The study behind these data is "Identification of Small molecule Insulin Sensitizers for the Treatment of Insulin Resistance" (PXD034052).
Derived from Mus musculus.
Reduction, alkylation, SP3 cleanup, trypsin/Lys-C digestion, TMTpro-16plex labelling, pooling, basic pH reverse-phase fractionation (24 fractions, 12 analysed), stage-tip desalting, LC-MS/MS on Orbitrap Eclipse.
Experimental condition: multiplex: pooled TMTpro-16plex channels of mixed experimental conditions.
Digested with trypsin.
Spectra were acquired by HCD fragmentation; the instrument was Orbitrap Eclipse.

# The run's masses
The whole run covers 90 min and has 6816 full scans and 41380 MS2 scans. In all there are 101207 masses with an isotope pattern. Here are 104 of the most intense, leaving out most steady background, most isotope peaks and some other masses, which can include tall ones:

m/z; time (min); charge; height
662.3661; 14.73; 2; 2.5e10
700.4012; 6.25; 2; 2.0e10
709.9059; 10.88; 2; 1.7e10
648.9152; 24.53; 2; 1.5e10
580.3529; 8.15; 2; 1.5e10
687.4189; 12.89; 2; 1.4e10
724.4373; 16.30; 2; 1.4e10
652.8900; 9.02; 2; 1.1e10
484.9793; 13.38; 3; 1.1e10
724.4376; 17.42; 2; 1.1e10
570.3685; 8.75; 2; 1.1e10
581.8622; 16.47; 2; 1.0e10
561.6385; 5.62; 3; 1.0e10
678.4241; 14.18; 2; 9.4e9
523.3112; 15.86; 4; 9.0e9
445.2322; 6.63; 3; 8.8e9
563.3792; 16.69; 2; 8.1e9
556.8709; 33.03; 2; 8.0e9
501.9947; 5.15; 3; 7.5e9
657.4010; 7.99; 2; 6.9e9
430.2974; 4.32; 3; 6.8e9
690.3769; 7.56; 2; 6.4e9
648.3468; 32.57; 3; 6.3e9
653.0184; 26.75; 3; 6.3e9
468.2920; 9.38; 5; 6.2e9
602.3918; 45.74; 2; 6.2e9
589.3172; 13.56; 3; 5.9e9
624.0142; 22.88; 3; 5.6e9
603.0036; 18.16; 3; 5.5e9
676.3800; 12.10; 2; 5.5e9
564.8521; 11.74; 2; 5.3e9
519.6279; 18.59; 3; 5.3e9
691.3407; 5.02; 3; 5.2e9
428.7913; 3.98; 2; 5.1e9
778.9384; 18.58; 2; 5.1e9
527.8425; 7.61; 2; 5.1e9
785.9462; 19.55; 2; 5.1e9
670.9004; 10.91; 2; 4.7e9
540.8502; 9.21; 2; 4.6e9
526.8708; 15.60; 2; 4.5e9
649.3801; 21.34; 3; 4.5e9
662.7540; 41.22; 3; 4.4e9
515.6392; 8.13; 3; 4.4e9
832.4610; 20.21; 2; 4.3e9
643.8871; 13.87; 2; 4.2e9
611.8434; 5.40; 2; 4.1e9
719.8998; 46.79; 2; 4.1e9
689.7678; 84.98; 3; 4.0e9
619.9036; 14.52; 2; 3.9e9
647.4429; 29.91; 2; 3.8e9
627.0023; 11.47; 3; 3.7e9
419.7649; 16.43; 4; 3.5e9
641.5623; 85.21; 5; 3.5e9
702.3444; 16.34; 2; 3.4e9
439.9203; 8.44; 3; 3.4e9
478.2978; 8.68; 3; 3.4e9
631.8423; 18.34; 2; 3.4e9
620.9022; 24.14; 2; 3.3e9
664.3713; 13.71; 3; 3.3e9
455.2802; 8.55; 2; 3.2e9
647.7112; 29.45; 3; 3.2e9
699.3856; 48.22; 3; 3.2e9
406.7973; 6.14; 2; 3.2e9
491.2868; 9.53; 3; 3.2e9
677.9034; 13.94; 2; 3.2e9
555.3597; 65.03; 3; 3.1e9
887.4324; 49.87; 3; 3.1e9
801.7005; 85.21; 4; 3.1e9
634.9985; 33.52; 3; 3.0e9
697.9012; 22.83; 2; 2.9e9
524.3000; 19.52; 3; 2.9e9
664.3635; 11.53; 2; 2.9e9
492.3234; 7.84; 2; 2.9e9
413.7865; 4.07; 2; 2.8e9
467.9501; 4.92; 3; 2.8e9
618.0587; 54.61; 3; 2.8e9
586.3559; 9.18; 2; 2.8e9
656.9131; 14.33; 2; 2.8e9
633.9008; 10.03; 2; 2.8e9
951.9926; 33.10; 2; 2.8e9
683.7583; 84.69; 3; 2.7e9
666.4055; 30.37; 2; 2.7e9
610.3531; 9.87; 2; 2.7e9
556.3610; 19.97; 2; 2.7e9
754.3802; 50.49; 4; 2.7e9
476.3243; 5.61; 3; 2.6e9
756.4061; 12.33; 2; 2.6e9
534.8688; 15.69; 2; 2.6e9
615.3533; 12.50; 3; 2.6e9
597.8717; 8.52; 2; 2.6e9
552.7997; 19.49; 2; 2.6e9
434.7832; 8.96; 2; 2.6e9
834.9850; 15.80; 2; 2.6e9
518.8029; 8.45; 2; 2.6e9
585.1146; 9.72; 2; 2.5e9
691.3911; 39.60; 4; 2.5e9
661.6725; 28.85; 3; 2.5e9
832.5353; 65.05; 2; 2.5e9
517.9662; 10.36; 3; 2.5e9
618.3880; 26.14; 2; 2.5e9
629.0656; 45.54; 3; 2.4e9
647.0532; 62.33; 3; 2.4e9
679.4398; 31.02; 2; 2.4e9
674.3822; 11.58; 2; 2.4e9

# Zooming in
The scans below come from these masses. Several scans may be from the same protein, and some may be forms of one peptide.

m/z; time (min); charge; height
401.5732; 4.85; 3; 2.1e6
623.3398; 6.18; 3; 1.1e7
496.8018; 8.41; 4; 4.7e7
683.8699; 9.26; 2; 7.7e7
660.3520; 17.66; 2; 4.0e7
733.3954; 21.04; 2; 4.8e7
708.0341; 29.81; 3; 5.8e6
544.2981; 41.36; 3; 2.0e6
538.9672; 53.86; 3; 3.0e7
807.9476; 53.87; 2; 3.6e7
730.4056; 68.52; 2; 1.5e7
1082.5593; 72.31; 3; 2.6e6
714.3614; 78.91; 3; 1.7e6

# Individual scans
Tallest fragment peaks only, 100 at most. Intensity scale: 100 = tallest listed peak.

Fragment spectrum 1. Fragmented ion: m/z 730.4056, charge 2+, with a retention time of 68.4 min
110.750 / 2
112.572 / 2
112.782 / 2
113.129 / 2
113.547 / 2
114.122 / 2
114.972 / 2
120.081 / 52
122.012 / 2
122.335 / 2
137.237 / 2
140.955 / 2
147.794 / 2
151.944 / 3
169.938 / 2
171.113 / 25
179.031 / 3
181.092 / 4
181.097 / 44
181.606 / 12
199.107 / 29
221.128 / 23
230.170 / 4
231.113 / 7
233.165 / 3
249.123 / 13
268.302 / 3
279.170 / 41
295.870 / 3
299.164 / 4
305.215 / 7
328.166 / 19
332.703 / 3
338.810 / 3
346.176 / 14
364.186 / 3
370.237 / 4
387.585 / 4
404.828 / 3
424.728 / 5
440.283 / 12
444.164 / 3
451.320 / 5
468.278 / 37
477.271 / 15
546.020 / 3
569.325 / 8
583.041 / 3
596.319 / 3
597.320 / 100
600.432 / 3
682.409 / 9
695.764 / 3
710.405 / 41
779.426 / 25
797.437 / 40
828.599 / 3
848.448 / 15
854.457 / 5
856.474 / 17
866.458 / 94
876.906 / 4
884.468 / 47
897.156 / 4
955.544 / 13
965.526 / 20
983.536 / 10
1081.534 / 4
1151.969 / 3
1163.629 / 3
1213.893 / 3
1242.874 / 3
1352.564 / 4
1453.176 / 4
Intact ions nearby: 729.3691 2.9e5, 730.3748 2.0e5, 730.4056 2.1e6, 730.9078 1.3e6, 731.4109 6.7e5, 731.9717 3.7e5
First choice: (tmtpro)-YEISSVPTFL
Match confidence: 99%
Competing matches: -
Fragment annotation: imm F = 120.081, internal PT-CO = 171.113, internal PT-H2O = 181.097, internal PT = 199.107, internal TF-CO = 221.128, internal TF-H2O = 231.113, internal TF = 249.123, y2 = 279.170, whole tag = 305.215, internal PTF-H2O = 328.166, internal PTF = 346.176, a1 = 440.283, b1 = 468.278, y4 = 477.271, a2 = 569.325, b2 = 597.320, a3 = 682.409, b3 = 710.405, b4-H2O = 779.426, b4 = 797.437, a5 = 856.474, b5-H2O = 866.458, b5 = 884.468, a6 = 955.544, b6-H2O = 965.526, b6 = 983.536, b8-H2O = 1163.629

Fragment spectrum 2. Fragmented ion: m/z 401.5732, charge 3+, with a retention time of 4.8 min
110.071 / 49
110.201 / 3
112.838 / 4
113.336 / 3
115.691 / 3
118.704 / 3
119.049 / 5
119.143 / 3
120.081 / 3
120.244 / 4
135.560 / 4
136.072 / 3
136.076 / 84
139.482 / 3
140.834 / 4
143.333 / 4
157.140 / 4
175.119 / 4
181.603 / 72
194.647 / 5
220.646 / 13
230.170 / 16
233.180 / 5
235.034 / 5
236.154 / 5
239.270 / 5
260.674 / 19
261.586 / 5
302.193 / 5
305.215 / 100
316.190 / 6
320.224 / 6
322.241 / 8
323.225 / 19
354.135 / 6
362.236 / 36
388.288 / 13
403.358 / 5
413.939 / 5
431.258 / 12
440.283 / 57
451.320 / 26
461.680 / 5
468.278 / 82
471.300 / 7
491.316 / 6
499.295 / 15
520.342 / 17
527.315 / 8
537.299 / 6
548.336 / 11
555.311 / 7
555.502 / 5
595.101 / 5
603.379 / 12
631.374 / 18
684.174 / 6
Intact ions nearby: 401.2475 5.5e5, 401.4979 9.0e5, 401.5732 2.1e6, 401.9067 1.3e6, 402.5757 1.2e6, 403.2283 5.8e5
First choice: no confident match

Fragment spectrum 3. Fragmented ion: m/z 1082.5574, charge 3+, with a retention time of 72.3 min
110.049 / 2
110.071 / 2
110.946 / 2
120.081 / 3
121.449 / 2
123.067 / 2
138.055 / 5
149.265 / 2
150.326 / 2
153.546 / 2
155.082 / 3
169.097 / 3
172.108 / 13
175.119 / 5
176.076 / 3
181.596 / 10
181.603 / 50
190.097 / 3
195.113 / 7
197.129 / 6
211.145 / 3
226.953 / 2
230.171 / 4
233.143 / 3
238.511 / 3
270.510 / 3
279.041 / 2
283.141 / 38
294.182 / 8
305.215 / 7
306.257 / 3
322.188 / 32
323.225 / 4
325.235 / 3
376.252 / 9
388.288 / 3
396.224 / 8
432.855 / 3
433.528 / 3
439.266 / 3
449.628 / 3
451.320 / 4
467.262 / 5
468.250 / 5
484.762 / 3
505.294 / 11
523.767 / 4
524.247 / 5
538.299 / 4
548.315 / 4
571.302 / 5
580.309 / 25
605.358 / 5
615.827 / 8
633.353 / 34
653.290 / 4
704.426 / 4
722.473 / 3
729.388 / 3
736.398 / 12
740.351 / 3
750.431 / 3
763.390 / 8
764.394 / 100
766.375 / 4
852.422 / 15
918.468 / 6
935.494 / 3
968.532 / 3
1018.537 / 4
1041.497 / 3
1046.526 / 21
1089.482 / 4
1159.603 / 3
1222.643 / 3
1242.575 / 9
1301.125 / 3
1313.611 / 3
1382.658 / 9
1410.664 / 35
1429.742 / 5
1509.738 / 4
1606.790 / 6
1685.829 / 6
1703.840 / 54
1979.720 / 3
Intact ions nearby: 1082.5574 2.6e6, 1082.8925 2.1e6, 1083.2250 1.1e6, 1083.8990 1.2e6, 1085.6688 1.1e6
First choice: (tmtpro)-AEQMPGQLAAAGLPPVPANSFQLESDFR
Match confidence: 99%
Competing matches: -
Fragment annotation: imm F = 120.081, internal PG = 155.082, internal PA = 169.097, y1 = 175.119, internal PP = 195.113, internal PV = 197.129, internal LP = 211.145, internal PGQ = 283.141, internal PPV = 294.182, whole tag = 305.215, y2 = 322.188, b1 = 376.252, internal PGQL = 396.224, internal PGQLA = 467.262, b2 = 505.294, y4 = 524.247, internal PGQLAA = 538.299, a3 = 605.358, b3 = 633.353, y5 = 653.290, a4 = 736.398, b4 = 764.394, y6 = 766.375, y15 2+ = 852.422, b6 = 918.468, a7 = 1018.537, y8 = 1041.497, b7 = 1046.526, b8 = 1159.603, y10 = 1242.575, y11 = 1313.611, y12 = 1410.664, b12 = 1429.742, y13 = 1509.738, y14 = 1606.790, y15-H2O = 1685.829, y15 = 1703.840

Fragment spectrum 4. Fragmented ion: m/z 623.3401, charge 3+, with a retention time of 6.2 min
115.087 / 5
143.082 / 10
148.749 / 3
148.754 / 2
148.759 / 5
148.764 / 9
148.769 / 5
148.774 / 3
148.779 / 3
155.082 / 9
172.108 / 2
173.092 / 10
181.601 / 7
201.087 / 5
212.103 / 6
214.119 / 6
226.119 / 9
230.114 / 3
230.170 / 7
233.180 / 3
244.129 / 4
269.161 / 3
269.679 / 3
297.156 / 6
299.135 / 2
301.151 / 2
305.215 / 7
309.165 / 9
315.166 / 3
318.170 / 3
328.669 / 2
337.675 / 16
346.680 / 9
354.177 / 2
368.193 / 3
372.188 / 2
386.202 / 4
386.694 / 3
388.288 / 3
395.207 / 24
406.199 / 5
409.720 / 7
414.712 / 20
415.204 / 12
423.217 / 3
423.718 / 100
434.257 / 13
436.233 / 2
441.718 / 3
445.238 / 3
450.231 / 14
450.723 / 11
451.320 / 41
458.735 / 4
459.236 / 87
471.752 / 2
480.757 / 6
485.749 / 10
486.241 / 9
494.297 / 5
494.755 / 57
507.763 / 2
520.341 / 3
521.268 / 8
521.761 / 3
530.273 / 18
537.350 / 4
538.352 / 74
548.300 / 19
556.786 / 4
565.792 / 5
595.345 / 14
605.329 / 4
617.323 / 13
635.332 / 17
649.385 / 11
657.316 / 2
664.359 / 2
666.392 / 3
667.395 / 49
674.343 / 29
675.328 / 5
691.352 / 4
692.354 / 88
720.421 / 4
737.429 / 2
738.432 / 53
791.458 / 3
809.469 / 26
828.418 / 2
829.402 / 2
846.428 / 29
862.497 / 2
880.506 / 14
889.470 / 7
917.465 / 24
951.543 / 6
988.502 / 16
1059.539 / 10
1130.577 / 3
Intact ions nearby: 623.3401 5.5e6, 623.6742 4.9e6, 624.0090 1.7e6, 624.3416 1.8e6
First choice: (tmtpro)-ENSGPGAAAAAESK(tmtpro)
Match confidence: 99%
Competing matches: -
Fragment annotation: internal AA-CO = 115.087, internal AA = 143.082, internal GP = 155.082, internal AE-CO = 173.092, internal AE = 201.087, internal GPG = 212.103, internal AAA = 214.119, internal PGA = 226.119, y2 2+ = 269.679, internal PGAA = 297.156, internal SGPG = 299.135, whole tag = 305.215, internal PGAAA = 368.193, b1 = 434.257, y1 = 451.320, y2-H2O = 520.341, y2 = 538.352, b2 = 548.300, b3 = 635.332, y3-H2O = 649.385, a4 = 664.359, y3 = 667.395, b4-H2O = 674.343, b4-NH3 = 675.328, b4 = 692.354, y4-H2O = 720.421, y4 = 738.432, y5-H2O = 791.458, y5 = 809.469, b6-H2O = 828.418, b6-NH3 = 829.402, b6 = 846.428, y6-H2O = 862.497, y6 = 880.506, a7 = 889.470, b7 = 917.465, y7 = 951.543, b8 = 988.502, b9 = 1059.539, b10 = 1130.577

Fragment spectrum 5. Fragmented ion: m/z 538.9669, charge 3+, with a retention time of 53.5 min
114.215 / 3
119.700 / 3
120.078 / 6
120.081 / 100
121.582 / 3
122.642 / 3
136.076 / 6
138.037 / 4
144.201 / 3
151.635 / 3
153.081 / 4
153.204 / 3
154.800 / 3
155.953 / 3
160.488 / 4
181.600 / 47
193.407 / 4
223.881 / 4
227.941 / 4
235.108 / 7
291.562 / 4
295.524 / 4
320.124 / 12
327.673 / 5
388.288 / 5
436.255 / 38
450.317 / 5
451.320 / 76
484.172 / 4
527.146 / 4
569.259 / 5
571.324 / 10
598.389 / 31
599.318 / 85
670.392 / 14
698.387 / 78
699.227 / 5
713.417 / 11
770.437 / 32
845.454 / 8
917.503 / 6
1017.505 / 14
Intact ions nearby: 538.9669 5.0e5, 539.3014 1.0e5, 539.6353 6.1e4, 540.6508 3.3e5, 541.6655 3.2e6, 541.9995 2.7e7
First choice: (tmtpro)-MYVFGDFK(tmtpro)
Match confidence: 99%
Competing matches: -
Fragment annotation: imm F = 120.081, imm Y = 136.076, internal FGD = 320.124, b1 = 436.255, y1 = 451.320, a2 = 571.324, y2 = 598.389, b2 = 599.318, a3 = 670.392, b3 = 698.387, y3 = 713.417, y4 = 770.437, b4 = 845.454, y5 = 917.503, b6 = 1017.505

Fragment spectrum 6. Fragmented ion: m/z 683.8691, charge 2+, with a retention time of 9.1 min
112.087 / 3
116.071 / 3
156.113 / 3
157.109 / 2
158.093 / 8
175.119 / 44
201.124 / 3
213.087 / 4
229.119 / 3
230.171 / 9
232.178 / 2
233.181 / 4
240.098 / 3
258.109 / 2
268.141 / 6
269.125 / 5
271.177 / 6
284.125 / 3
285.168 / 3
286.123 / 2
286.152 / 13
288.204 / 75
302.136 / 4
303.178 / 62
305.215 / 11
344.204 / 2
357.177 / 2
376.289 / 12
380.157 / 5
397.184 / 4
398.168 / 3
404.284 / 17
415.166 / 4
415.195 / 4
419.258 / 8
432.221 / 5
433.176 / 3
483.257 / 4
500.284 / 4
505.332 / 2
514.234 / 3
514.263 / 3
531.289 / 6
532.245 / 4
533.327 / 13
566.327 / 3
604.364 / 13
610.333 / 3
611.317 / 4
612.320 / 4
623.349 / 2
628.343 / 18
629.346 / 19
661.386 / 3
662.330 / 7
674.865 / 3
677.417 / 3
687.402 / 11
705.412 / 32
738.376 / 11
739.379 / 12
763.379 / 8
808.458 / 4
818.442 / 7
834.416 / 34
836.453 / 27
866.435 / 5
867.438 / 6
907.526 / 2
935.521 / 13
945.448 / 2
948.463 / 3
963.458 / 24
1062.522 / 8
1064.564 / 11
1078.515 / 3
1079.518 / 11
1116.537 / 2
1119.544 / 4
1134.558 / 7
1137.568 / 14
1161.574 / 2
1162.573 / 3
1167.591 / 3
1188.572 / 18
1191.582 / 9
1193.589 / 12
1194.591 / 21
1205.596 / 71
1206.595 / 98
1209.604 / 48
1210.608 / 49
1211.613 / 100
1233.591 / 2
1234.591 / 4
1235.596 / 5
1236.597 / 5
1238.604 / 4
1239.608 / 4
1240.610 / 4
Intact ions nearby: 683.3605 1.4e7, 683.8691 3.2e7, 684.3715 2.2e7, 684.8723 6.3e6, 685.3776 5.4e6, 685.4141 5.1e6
First choice: (tmtpro)-VEATMVEQR
Match confidence: 99%
Competing matches: -
Fragment annotation: imm R-NH3 = 112.087, y1-H2O = 157.109, y1-NH3 = 158.093, y1 = 175.119, internal EAT-H2O = 284.125, y2-H2O = 285.168, y2-NH3 = 286.152, internal EAT = 302.136, y2 = 303.178, whole tag = 305.215, internal VEQ = 357.177, a1 = 376.289, b1 = 404.284, y3-NH3 = 415.195, y3 = 432.221, internal EATM = 433.176, a2 = 505.332, y4-NH3 = 514.263, y4 = 531.289, b2 = 533.327, b3 = 604.364, y5 = 662.330, p-H2O 2+ = 674.865, a4 = 677.417, b4-H2O = 687.402, b4 = 705.412, y6 = 763.379, a5 = 808.458, b5-H2O = 818.442, y7 = 834.416, b5 = 836.453, a6 = 907.526, b6 = 935.521, y8-H2O = 945.448, y8 = 963.458, b7 = 1064.564

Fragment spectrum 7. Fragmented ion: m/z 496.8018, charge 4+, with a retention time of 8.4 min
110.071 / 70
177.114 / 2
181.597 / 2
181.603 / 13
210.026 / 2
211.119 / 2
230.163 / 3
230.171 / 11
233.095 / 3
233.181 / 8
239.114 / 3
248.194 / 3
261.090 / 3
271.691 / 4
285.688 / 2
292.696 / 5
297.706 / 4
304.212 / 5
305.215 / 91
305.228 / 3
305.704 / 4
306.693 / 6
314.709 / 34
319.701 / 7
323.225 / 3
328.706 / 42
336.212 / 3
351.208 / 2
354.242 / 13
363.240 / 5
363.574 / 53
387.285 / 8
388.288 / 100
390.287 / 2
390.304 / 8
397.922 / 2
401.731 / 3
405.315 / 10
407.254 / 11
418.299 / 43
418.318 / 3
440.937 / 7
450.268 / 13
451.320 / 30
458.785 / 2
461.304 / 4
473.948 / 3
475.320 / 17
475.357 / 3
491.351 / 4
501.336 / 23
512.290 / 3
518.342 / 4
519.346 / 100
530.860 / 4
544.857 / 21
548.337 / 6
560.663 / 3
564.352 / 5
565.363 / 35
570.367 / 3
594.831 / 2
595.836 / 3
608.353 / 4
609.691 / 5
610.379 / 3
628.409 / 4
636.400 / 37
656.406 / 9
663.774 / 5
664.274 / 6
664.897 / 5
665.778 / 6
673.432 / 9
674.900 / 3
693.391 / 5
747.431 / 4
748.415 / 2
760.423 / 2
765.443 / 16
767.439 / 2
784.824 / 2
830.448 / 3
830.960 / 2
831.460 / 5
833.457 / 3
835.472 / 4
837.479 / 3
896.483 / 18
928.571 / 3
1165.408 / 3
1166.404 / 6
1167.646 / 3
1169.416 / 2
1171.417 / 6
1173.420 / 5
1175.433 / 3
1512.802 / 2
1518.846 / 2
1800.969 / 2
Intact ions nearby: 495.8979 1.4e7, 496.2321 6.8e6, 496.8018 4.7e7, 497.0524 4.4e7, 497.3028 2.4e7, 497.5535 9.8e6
First choice: (tmtpro)-LTHK(tmtpro)MEANK(tmtpro)
Match confidence: 99%
Competing matches: -
Fragment annotation: imm H = 110.071, internal TH-CO = 211.119, internal ME-CO = 233.095, internal TH = 239.114, internal ME = 261.090, whole tag = 305.215, b3-H2O 2+ = 319.701, b3 2+ = 328.706, b4 3+ = 363.574, a1 = 390.304, b5 3+ = 407.254, b1 = 418.299, b6 3+ = 450.268, y1 = 451.320, b7 3+ = 473.948, a2 = 491.351, b2-H2O = 501.336, b2 = 519.346, b4 2+ = 544.857, y2-NH3 = 548.337, internal K(tmtpro)M = 564.352, y2 = 565.363, internal HK(tmtpro) = 570.367, b5 2+ = 610.379, a3 = 628.409, y3 = 636.400, b3 = 656.406, y6 2+ = 664.897, b6 2+ = 674.900, internal K(tmtpro)ME = 693.391, y4-H2O = 747.431, y4-NH3 = 748.415, y4 = 765.443, b8 2+ = 767.439, internal HK(tmtpro)ME = 830.448, y5 = 896.483

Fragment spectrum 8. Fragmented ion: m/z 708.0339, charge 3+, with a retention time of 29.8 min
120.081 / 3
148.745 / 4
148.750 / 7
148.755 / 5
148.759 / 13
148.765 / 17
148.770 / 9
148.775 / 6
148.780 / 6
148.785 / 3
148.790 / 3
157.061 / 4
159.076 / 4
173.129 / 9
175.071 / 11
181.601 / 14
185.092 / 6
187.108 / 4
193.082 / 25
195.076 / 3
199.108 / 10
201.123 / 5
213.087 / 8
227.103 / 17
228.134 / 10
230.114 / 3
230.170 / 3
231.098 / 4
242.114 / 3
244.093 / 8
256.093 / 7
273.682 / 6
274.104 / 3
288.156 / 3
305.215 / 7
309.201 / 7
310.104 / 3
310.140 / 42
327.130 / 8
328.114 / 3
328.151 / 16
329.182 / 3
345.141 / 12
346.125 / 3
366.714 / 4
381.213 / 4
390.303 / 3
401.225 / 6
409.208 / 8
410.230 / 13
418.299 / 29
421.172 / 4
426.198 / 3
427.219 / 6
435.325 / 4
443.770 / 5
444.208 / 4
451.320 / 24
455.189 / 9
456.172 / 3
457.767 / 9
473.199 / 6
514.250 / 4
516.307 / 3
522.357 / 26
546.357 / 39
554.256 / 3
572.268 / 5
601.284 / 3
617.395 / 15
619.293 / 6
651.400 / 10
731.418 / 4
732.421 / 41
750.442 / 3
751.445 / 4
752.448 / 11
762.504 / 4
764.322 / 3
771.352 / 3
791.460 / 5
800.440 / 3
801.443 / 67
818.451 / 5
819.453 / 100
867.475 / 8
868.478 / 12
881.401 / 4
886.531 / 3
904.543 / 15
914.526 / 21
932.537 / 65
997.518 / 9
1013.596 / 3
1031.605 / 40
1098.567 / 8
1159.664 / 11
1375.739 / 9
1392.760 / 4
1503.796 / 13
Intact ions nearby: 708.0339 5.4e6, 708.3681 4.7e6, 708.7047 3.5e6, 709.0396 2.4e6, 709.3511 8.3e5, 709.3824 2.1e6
First choice: (tmtpro)-LQADSIVQTDQPETVSS
Match confidence: 99%
Competing matches: -
Fragment annotation: internal SI-CO = 173.129, y2-H2O = 175.071, internal VS = 187.108, y2 = 193.082, internal PE-CO = 199.108, internal SI = 201.123, internal ET-H2O = 213.087, internal PE = 227.103, internal VQ = 228.134, internal QT = 230.114, internal ET = 231.098, internal DQ = 244.093, internal ADS-H2O = 256.093, internal ADS = 274.104, internal TVS = 288.156, whole tag = 305.215, internal PET-H2O = 310.140, internal QTD-H2O = 327.130, internal PET = 328.151, internal VQT = 329.182, internal QTD = 345.141, a1 = 390.303, b1 = 418.299, internal PETV = 427.219, internal VQTD = 444.208, internal QTDQ = 473.199, internal PETVS = 514.250, b2 = 546.357, y6-H2O = 601.284, b3 = 617.395, y6 = 619.293, b4 = 732.421, a5 = 791.460, b5-H2O = 801.443, b5 = 819.453, a6 = 904.543, b6-H2O = 914.526, b6 = 932.537, b7-H2O = 1013.596, b7 = 1031.605, b8 = 1159.664, b10 = 1375.739, b11 = 1503.796

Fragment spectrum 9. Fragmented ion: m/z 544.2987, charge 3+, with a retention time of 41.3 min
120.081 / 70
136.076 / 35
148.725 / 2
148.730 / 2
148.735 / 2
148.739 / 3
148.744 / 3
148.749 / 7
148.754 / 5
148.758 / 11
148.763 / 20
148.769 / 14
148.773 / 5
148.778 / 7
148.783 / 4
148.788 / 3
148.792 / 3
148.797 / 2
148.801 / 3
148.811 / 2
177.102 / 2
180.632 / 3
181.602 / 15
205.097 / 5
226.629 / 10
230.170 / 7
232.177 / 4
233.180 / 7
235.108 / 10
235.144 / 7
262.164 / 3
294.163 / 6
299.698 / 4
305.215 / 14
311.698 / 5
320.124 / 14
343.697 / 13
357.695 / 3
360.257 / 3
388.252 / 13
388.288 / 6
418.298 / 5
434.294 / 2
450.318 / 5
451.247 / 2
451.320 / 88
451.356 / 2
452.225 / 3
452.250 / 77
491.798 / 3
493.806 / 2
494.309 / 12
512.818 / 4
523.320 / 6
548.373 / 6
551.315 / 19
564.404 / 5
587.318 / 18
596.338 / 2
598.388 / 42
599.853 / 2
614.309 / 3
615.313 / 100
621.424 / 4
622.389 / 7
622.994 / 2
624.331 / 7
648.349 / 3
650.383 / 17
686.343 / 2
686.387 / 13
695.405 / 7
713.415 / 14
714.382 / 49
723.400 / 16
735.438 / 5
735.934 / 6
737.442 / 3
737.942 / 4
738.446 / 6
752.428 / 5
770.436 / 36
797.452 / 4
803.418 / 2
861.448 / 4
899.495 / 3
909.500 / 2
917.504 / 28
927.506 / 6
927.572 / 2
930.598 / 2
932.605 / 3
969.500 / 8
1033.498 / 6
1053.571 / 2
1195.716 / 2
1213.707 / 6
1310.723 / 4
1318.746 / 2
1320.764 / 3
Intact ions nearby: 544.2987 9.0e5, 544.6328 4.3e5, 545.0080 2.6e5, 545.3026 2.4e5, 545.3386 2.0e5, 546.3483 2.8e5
Compared with scan 5, the neutral mass is about 16.00 Da heavier. Shared peaks include scan 5's y1, y2, y3, y4 and y5. Moved by the same mass: scan 5's b1 to 452.250, b2 to 615.313, b3 to 714.382, b4 to 861.448, b6 to 1033.498.
First choice: (tmtpro)-M(ox)YVFGDFK(tmtpro)
Match confidence: 99%
Competing matches: -
Fragment annotation: imm F = 120.081, imm Y = 136.076, internal FG-CO = 177.102, internal FG = 205.097, y2 2+ = 299.698, whole tag = 305.215, internal FGD = 320.124, y1-NH3 = 434.294, y1 = 451.320, b1 = 452.250, b2-CH4SO = 551.315, a2 = 587.318, y2 = 598.388, b2 = 615.313, b3-CH4SO = 650.383, a3 = 686.387, y3-H2O = 695.405, y3 = 713.415, b3 = 714.382, y4-H2O = 752.428, y4 = 770.436, b4-CH4SO = 797.452, b4 = 861.448, y5-H2O = 899.495, y5 = 917.504, b6-CH4SO = 969.500, b6 = 1033.498

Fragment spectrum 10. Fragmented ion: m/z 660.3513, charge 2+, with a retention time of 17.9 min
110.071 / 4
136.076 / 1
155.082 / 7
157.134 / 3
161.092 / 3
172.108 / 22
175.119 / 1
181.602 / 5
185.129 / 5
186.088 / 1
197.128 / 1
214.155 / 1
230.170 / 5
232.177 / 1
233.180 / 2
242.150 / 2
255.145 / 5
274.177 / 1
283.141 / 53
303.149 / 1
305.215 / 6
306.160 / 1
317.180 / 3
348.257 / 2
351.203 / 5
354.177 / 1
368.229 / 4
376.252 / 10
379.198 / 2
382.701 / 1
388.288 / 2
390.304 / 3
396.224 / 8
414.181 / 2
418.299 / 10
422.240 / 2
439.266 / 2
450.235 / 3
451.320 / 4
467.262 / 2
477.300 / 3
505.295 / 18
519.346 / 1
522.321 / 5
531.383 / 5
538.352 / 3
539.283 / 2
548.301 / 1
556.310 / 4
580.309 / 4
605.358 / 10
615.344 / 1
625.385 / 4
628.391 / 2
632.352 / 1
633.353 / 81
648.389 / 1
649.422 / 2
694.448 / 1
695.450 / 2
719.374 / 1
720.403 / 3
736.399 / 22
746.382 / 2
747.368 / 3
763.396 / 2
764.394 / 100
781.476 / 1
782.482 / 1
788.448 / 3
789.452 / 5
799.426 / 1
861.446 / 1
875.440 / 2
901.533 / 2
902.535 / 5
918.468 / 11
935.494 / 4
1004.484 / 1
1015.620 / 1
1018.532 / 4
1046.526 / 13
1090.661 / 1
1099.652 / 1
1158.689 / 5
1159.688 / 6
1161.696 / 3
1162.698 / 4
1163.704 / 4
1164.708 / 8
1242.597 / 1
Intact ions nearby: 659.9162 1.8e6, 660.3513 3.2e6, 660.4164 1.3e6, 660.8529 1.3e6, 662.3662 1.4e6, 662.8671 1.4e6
Relative to scan 3, this peptide measures about 1925.96 Da lighter. Shared peaks include that scan's b1, b2, b3, b4, b6 and b7.
First choice: (tmtpro)-AEQMPGQLAA
Match confidence: 99%
Competing matches: -
Fragment annotation: internal PG = 155.082, internal LA-CO = 157.134, y2 = 161.092, internal LA = 185.129, internal GQ = 186.088, internal QL-CO = 214.155, internal QL = 242.150, y3 = 274.177, internal PGQ = 283.141, whole tag = 305.215, a1 = 348.257, b1 = 376.252, internal PGQL = 396.224, internal QMPG = 414.181, internal PGQLA = 467.262, a2 = 477.300, b2 = 505.295, y6-NH3 = 539.283, y6 = 556.310, a3 = 605.358, b3-H2O = 615.344, b3 = 633.353, a4 = 736.399, b4-H2O = 746.382, b4-NH3 = 747.368, b4 = 764.394, b5 = 861.446, b6 = 918.468, a7 = 1018.532, b7 = 1046.526

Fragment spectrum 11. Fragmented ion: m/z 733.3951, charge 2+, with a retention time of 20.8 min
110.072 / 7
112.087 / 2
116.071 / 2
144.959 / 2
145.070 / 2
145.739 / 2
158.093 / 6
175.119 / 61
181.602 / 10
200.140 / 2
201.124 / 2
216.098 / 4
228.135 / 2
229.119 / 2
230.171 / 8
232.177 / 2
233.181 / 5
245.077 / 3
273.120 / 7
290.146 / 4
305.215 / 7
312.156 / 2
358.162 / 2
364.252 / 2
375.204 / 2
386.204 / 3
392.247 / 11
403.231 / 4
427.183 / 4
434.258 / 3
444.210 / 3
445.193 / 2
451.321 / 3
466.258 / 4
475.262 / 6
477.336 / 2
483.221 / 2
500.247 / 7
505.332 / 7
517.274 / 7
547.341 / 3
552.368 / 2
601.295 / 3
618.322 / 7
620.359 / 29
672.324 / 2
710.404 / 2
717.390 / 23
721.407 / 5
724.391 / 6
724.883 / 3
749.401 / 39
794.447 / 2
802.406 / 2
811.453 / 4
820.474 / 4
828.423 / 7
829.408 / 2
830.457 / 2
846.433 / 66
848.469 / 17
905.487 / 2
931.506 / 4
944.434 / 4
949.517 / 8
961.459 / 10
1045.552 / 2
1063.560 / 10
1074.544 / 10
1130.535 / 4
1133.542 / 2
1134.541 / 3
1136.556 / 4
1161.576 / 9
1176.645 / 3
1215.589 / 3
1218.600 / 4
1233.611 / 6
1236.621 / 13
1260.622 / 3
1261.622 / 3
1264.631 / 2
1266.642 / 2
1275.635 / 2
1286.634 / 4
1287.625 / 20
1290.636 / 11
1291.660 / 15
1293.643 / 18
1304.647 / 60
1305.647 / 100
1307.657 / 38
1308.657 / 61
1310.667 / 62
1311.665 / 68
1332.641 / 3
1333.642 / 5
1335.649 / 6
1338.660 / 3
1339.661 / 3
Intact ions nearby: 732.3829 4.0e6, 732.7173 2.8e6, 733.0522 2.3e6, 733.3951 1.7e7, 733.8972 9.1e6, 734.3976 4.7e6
First choice: (tmtpro)-SLDEVTNLDR
Match confidence: 99%
Competing matches: -
Fragment annotation: imm R-NH3 = 112.087, y1-NH3 = 158.093, y1 = 175.119, y2-NH3 = 273.120, y2 = 290.146, whole tag = 305.215, internal LDE = 358.162, a1 = 364.252, y3-NH3 = 386.204, b1 = 392.247, y3 = 403.231, internal EVTN = 444.210, internal DEVT = 445.193, a2 = 477.336, y4-NH3 = 500.247, b2 = 505.332, y4 = 517.274, y5-NH3 = 601.295, y5 = 618.322, b3 = 620.359, y6 = 717.390, a4 = 721.407, p-H2O 2+ = 724.391, p-NH3 2+ = 724.883, b4 = 749.401, a5 = 820.474, y7-H2O = 828.423, y7-NH3 = 829.408, b5-H2O = 830.457, y7 = 846.433, b5 = 848.469, b6-H2O = 931.506, y8-NH3 = 944.434, b6 = 949.517, y8 = 961.459, b7-H2O = 1045.552, b7 = 1063.560, y9 = 1074.544, b8 = 1176.645, b9 = 1291.660

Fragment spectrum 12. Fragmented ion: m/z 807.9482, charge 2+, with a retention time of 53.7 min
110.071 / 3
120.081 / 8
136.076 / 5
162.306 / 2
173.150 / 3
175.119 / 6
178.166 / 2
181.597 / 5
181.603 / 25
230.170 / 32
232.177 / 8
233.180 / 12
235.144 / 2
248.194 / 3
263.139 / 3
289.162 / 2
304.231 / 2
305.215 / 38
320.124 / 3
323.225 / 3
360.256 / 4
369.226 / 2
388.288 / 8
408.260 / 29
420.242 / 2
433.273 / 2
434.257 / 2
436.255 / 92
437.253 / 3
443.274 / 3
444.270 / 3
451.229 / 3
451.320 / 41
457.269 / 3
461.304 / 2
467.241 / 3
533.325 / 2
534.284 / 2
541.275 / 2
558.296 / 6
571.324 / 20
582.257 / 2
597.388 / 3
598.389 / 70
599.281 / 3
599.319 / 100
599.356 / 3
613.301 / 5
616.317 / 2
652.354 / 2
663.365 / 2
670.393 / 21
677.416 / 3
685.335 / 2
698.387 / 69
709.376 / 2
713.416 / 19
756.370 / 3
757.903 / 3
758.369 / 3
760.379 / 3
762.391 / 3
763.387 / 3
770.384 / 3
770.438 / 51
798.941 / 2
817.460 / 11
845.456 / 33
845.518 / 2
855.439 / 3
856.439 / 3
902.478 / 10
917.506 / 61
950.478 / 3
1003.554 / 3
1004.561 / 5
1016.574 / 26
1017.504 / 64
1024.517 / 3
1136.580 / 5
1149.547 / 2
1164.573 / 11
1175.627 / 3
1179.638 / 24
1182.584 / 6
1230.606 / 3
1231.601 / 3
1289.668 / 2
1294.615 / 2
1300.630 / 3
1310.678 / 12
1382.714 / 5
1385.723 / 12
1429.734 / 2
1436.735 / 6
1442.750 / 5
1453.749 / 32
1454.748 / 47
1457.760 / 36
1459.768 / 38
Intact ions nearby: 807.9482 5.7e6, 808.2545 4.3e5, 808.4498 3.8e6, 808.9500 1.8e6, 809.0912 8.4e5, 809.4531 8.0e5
The same neutral mass as scan 5, at another charge and at about the same time. Recurring here: scan 5's b3, b4, b6, y1, y2, y3, y4 and y5.
First choice: (tmtpro)-MYVFGDFK(tmtpro)
Match confidence: 99%
Competing matches: -
Fragment annotation: imm F = 120.081, imm Y = 136.076, internal YV-CO = 235.144, internal YV = 263.139, whole tag = 305.215, internal FGD = 320.124, a1 = 408.260, b1 = 436.255, y1 = 451.320, a2 = 571.324, y2 = 598.389, b2 = 599.319, a3 = 670.393, b3 = 698.387, y3 = 713.416, y4 = 770.438, p-H2O 2+ = 798.941, a4 = 817.460, b4 = 845.456, b5 = 902.478, y5 = 917.506, y6 = 1016.574, b6 = 1017.504, a7 = 1136.580, b7 = 1164.573, y7 = 1179.638

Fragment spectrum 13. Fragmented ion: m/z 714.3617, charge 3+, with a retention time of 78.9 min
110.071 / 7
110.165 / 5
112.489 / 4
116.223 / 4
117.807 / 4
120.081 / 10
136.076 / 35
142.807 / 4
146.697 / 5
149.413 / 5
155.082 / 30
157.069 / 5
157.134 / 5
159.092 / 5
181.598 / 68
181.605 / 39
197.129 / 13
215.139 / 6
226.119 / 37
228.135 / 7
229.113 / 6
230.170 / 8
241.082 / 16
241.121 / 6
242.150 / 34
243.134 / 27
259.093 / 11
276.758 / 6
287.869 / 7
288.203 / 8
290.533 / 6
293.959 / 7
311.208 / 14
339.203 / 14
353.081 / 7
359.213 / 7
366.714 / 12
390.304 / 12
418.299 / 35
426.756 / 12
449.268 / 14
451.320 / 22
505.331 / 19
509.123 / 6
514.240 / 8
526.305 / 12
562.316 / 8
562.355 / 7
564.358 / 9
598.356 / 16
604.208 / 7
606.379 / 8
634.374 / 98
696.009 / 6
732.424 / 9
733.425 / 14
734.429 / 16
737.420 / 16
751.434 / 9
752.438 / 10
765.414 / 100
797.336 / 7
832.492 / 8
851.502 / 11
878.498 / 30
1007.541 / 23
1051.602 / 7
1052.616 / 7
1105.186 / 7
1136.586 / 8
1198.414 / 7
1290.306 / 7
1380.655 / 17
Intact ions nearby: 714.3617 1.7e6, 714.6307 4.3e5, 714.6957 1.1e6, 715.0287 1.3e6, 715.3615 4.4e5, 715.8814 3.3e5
First choice: (tmtpro)-LSEMLEEEDYPGAIQL
Match confidence: 99%
Competing matches: -
Fragment annotation: imm Y = 136.076, internal PGA = 226.119, y2-H2O = 242.150, y2-NH3 = 243.134, internal PGAI = 339.203, a1 = 390.304, b1 = 418.299, b2 = 505.331, y6 = 598.356, a3 = 606.379, b3 = 634.374, a4 = 737.420, b4 = 765.414, b5 = 878.498, b6 = 1007.541, b7 = 1136.586, b9 = 1380.655

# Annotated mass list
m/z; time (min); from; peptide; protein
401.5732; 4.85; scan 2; unknown; -
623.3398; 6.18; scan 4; (tmtpro)-ENSGPGAAAAAESK(tmtpro); Rpap3
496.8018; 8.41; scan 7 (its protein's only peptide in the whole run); (tmtpro)-LTHK(tmtpro)MEANK(tmtpro); Stmn1 (rests on one peptide)
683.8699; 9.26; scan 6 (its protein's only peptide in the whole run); (tmtpro)-VEATMVEQR; Mrps5 (rests on one peptide)
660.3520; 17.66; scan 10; (tmtpro)-AEQMPGQLAA; Rpap3
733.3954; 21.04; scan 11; (tmtpro)-SLDEVTNLDR; Erp44
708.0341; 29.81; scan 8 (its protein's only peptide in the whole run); (tmtpro)-LQADSIVQTDQPETVSS; Fam177a1 (rests on one peptide)
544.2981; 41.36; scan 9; (tmtpro)-M(ox)YVFGDFK(tmtpro); Erp44
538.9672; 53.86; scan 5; (tmtpro)-MYVFGDFK(tmtpro); Erp44
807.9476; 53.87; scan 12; (tmtpro)-MYVFGDFK(tmtpro); Erp44
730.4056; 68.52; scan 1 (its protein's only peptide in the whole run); (tmtpro)-YEISSVPTFL; Glrx3 (rests on one peptide)
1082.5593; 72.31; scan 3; (tmtpro)-AEQMPGQLAAAGLPPVPANSFQLESDFR; Rpap3
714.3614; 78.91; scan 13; (tmtpro)-LSEMLEEEDYPGAIQL; Vps50

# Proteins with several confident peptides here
- Scans 3, 4 and 10: 3 peptides of RNA polymerase II-associated protein 3 (Rpap3, Q9D706). These scans cover residues 253-266 and 525-552 of its 660 residues.
- Scans 5, 9, 11 and 12: 2 peptides of Endoplasmic reticulum resident protein 44 (Erp44, Q9D1Q6). These scans cover residues 149-158 and 329-336 of its 406 residues.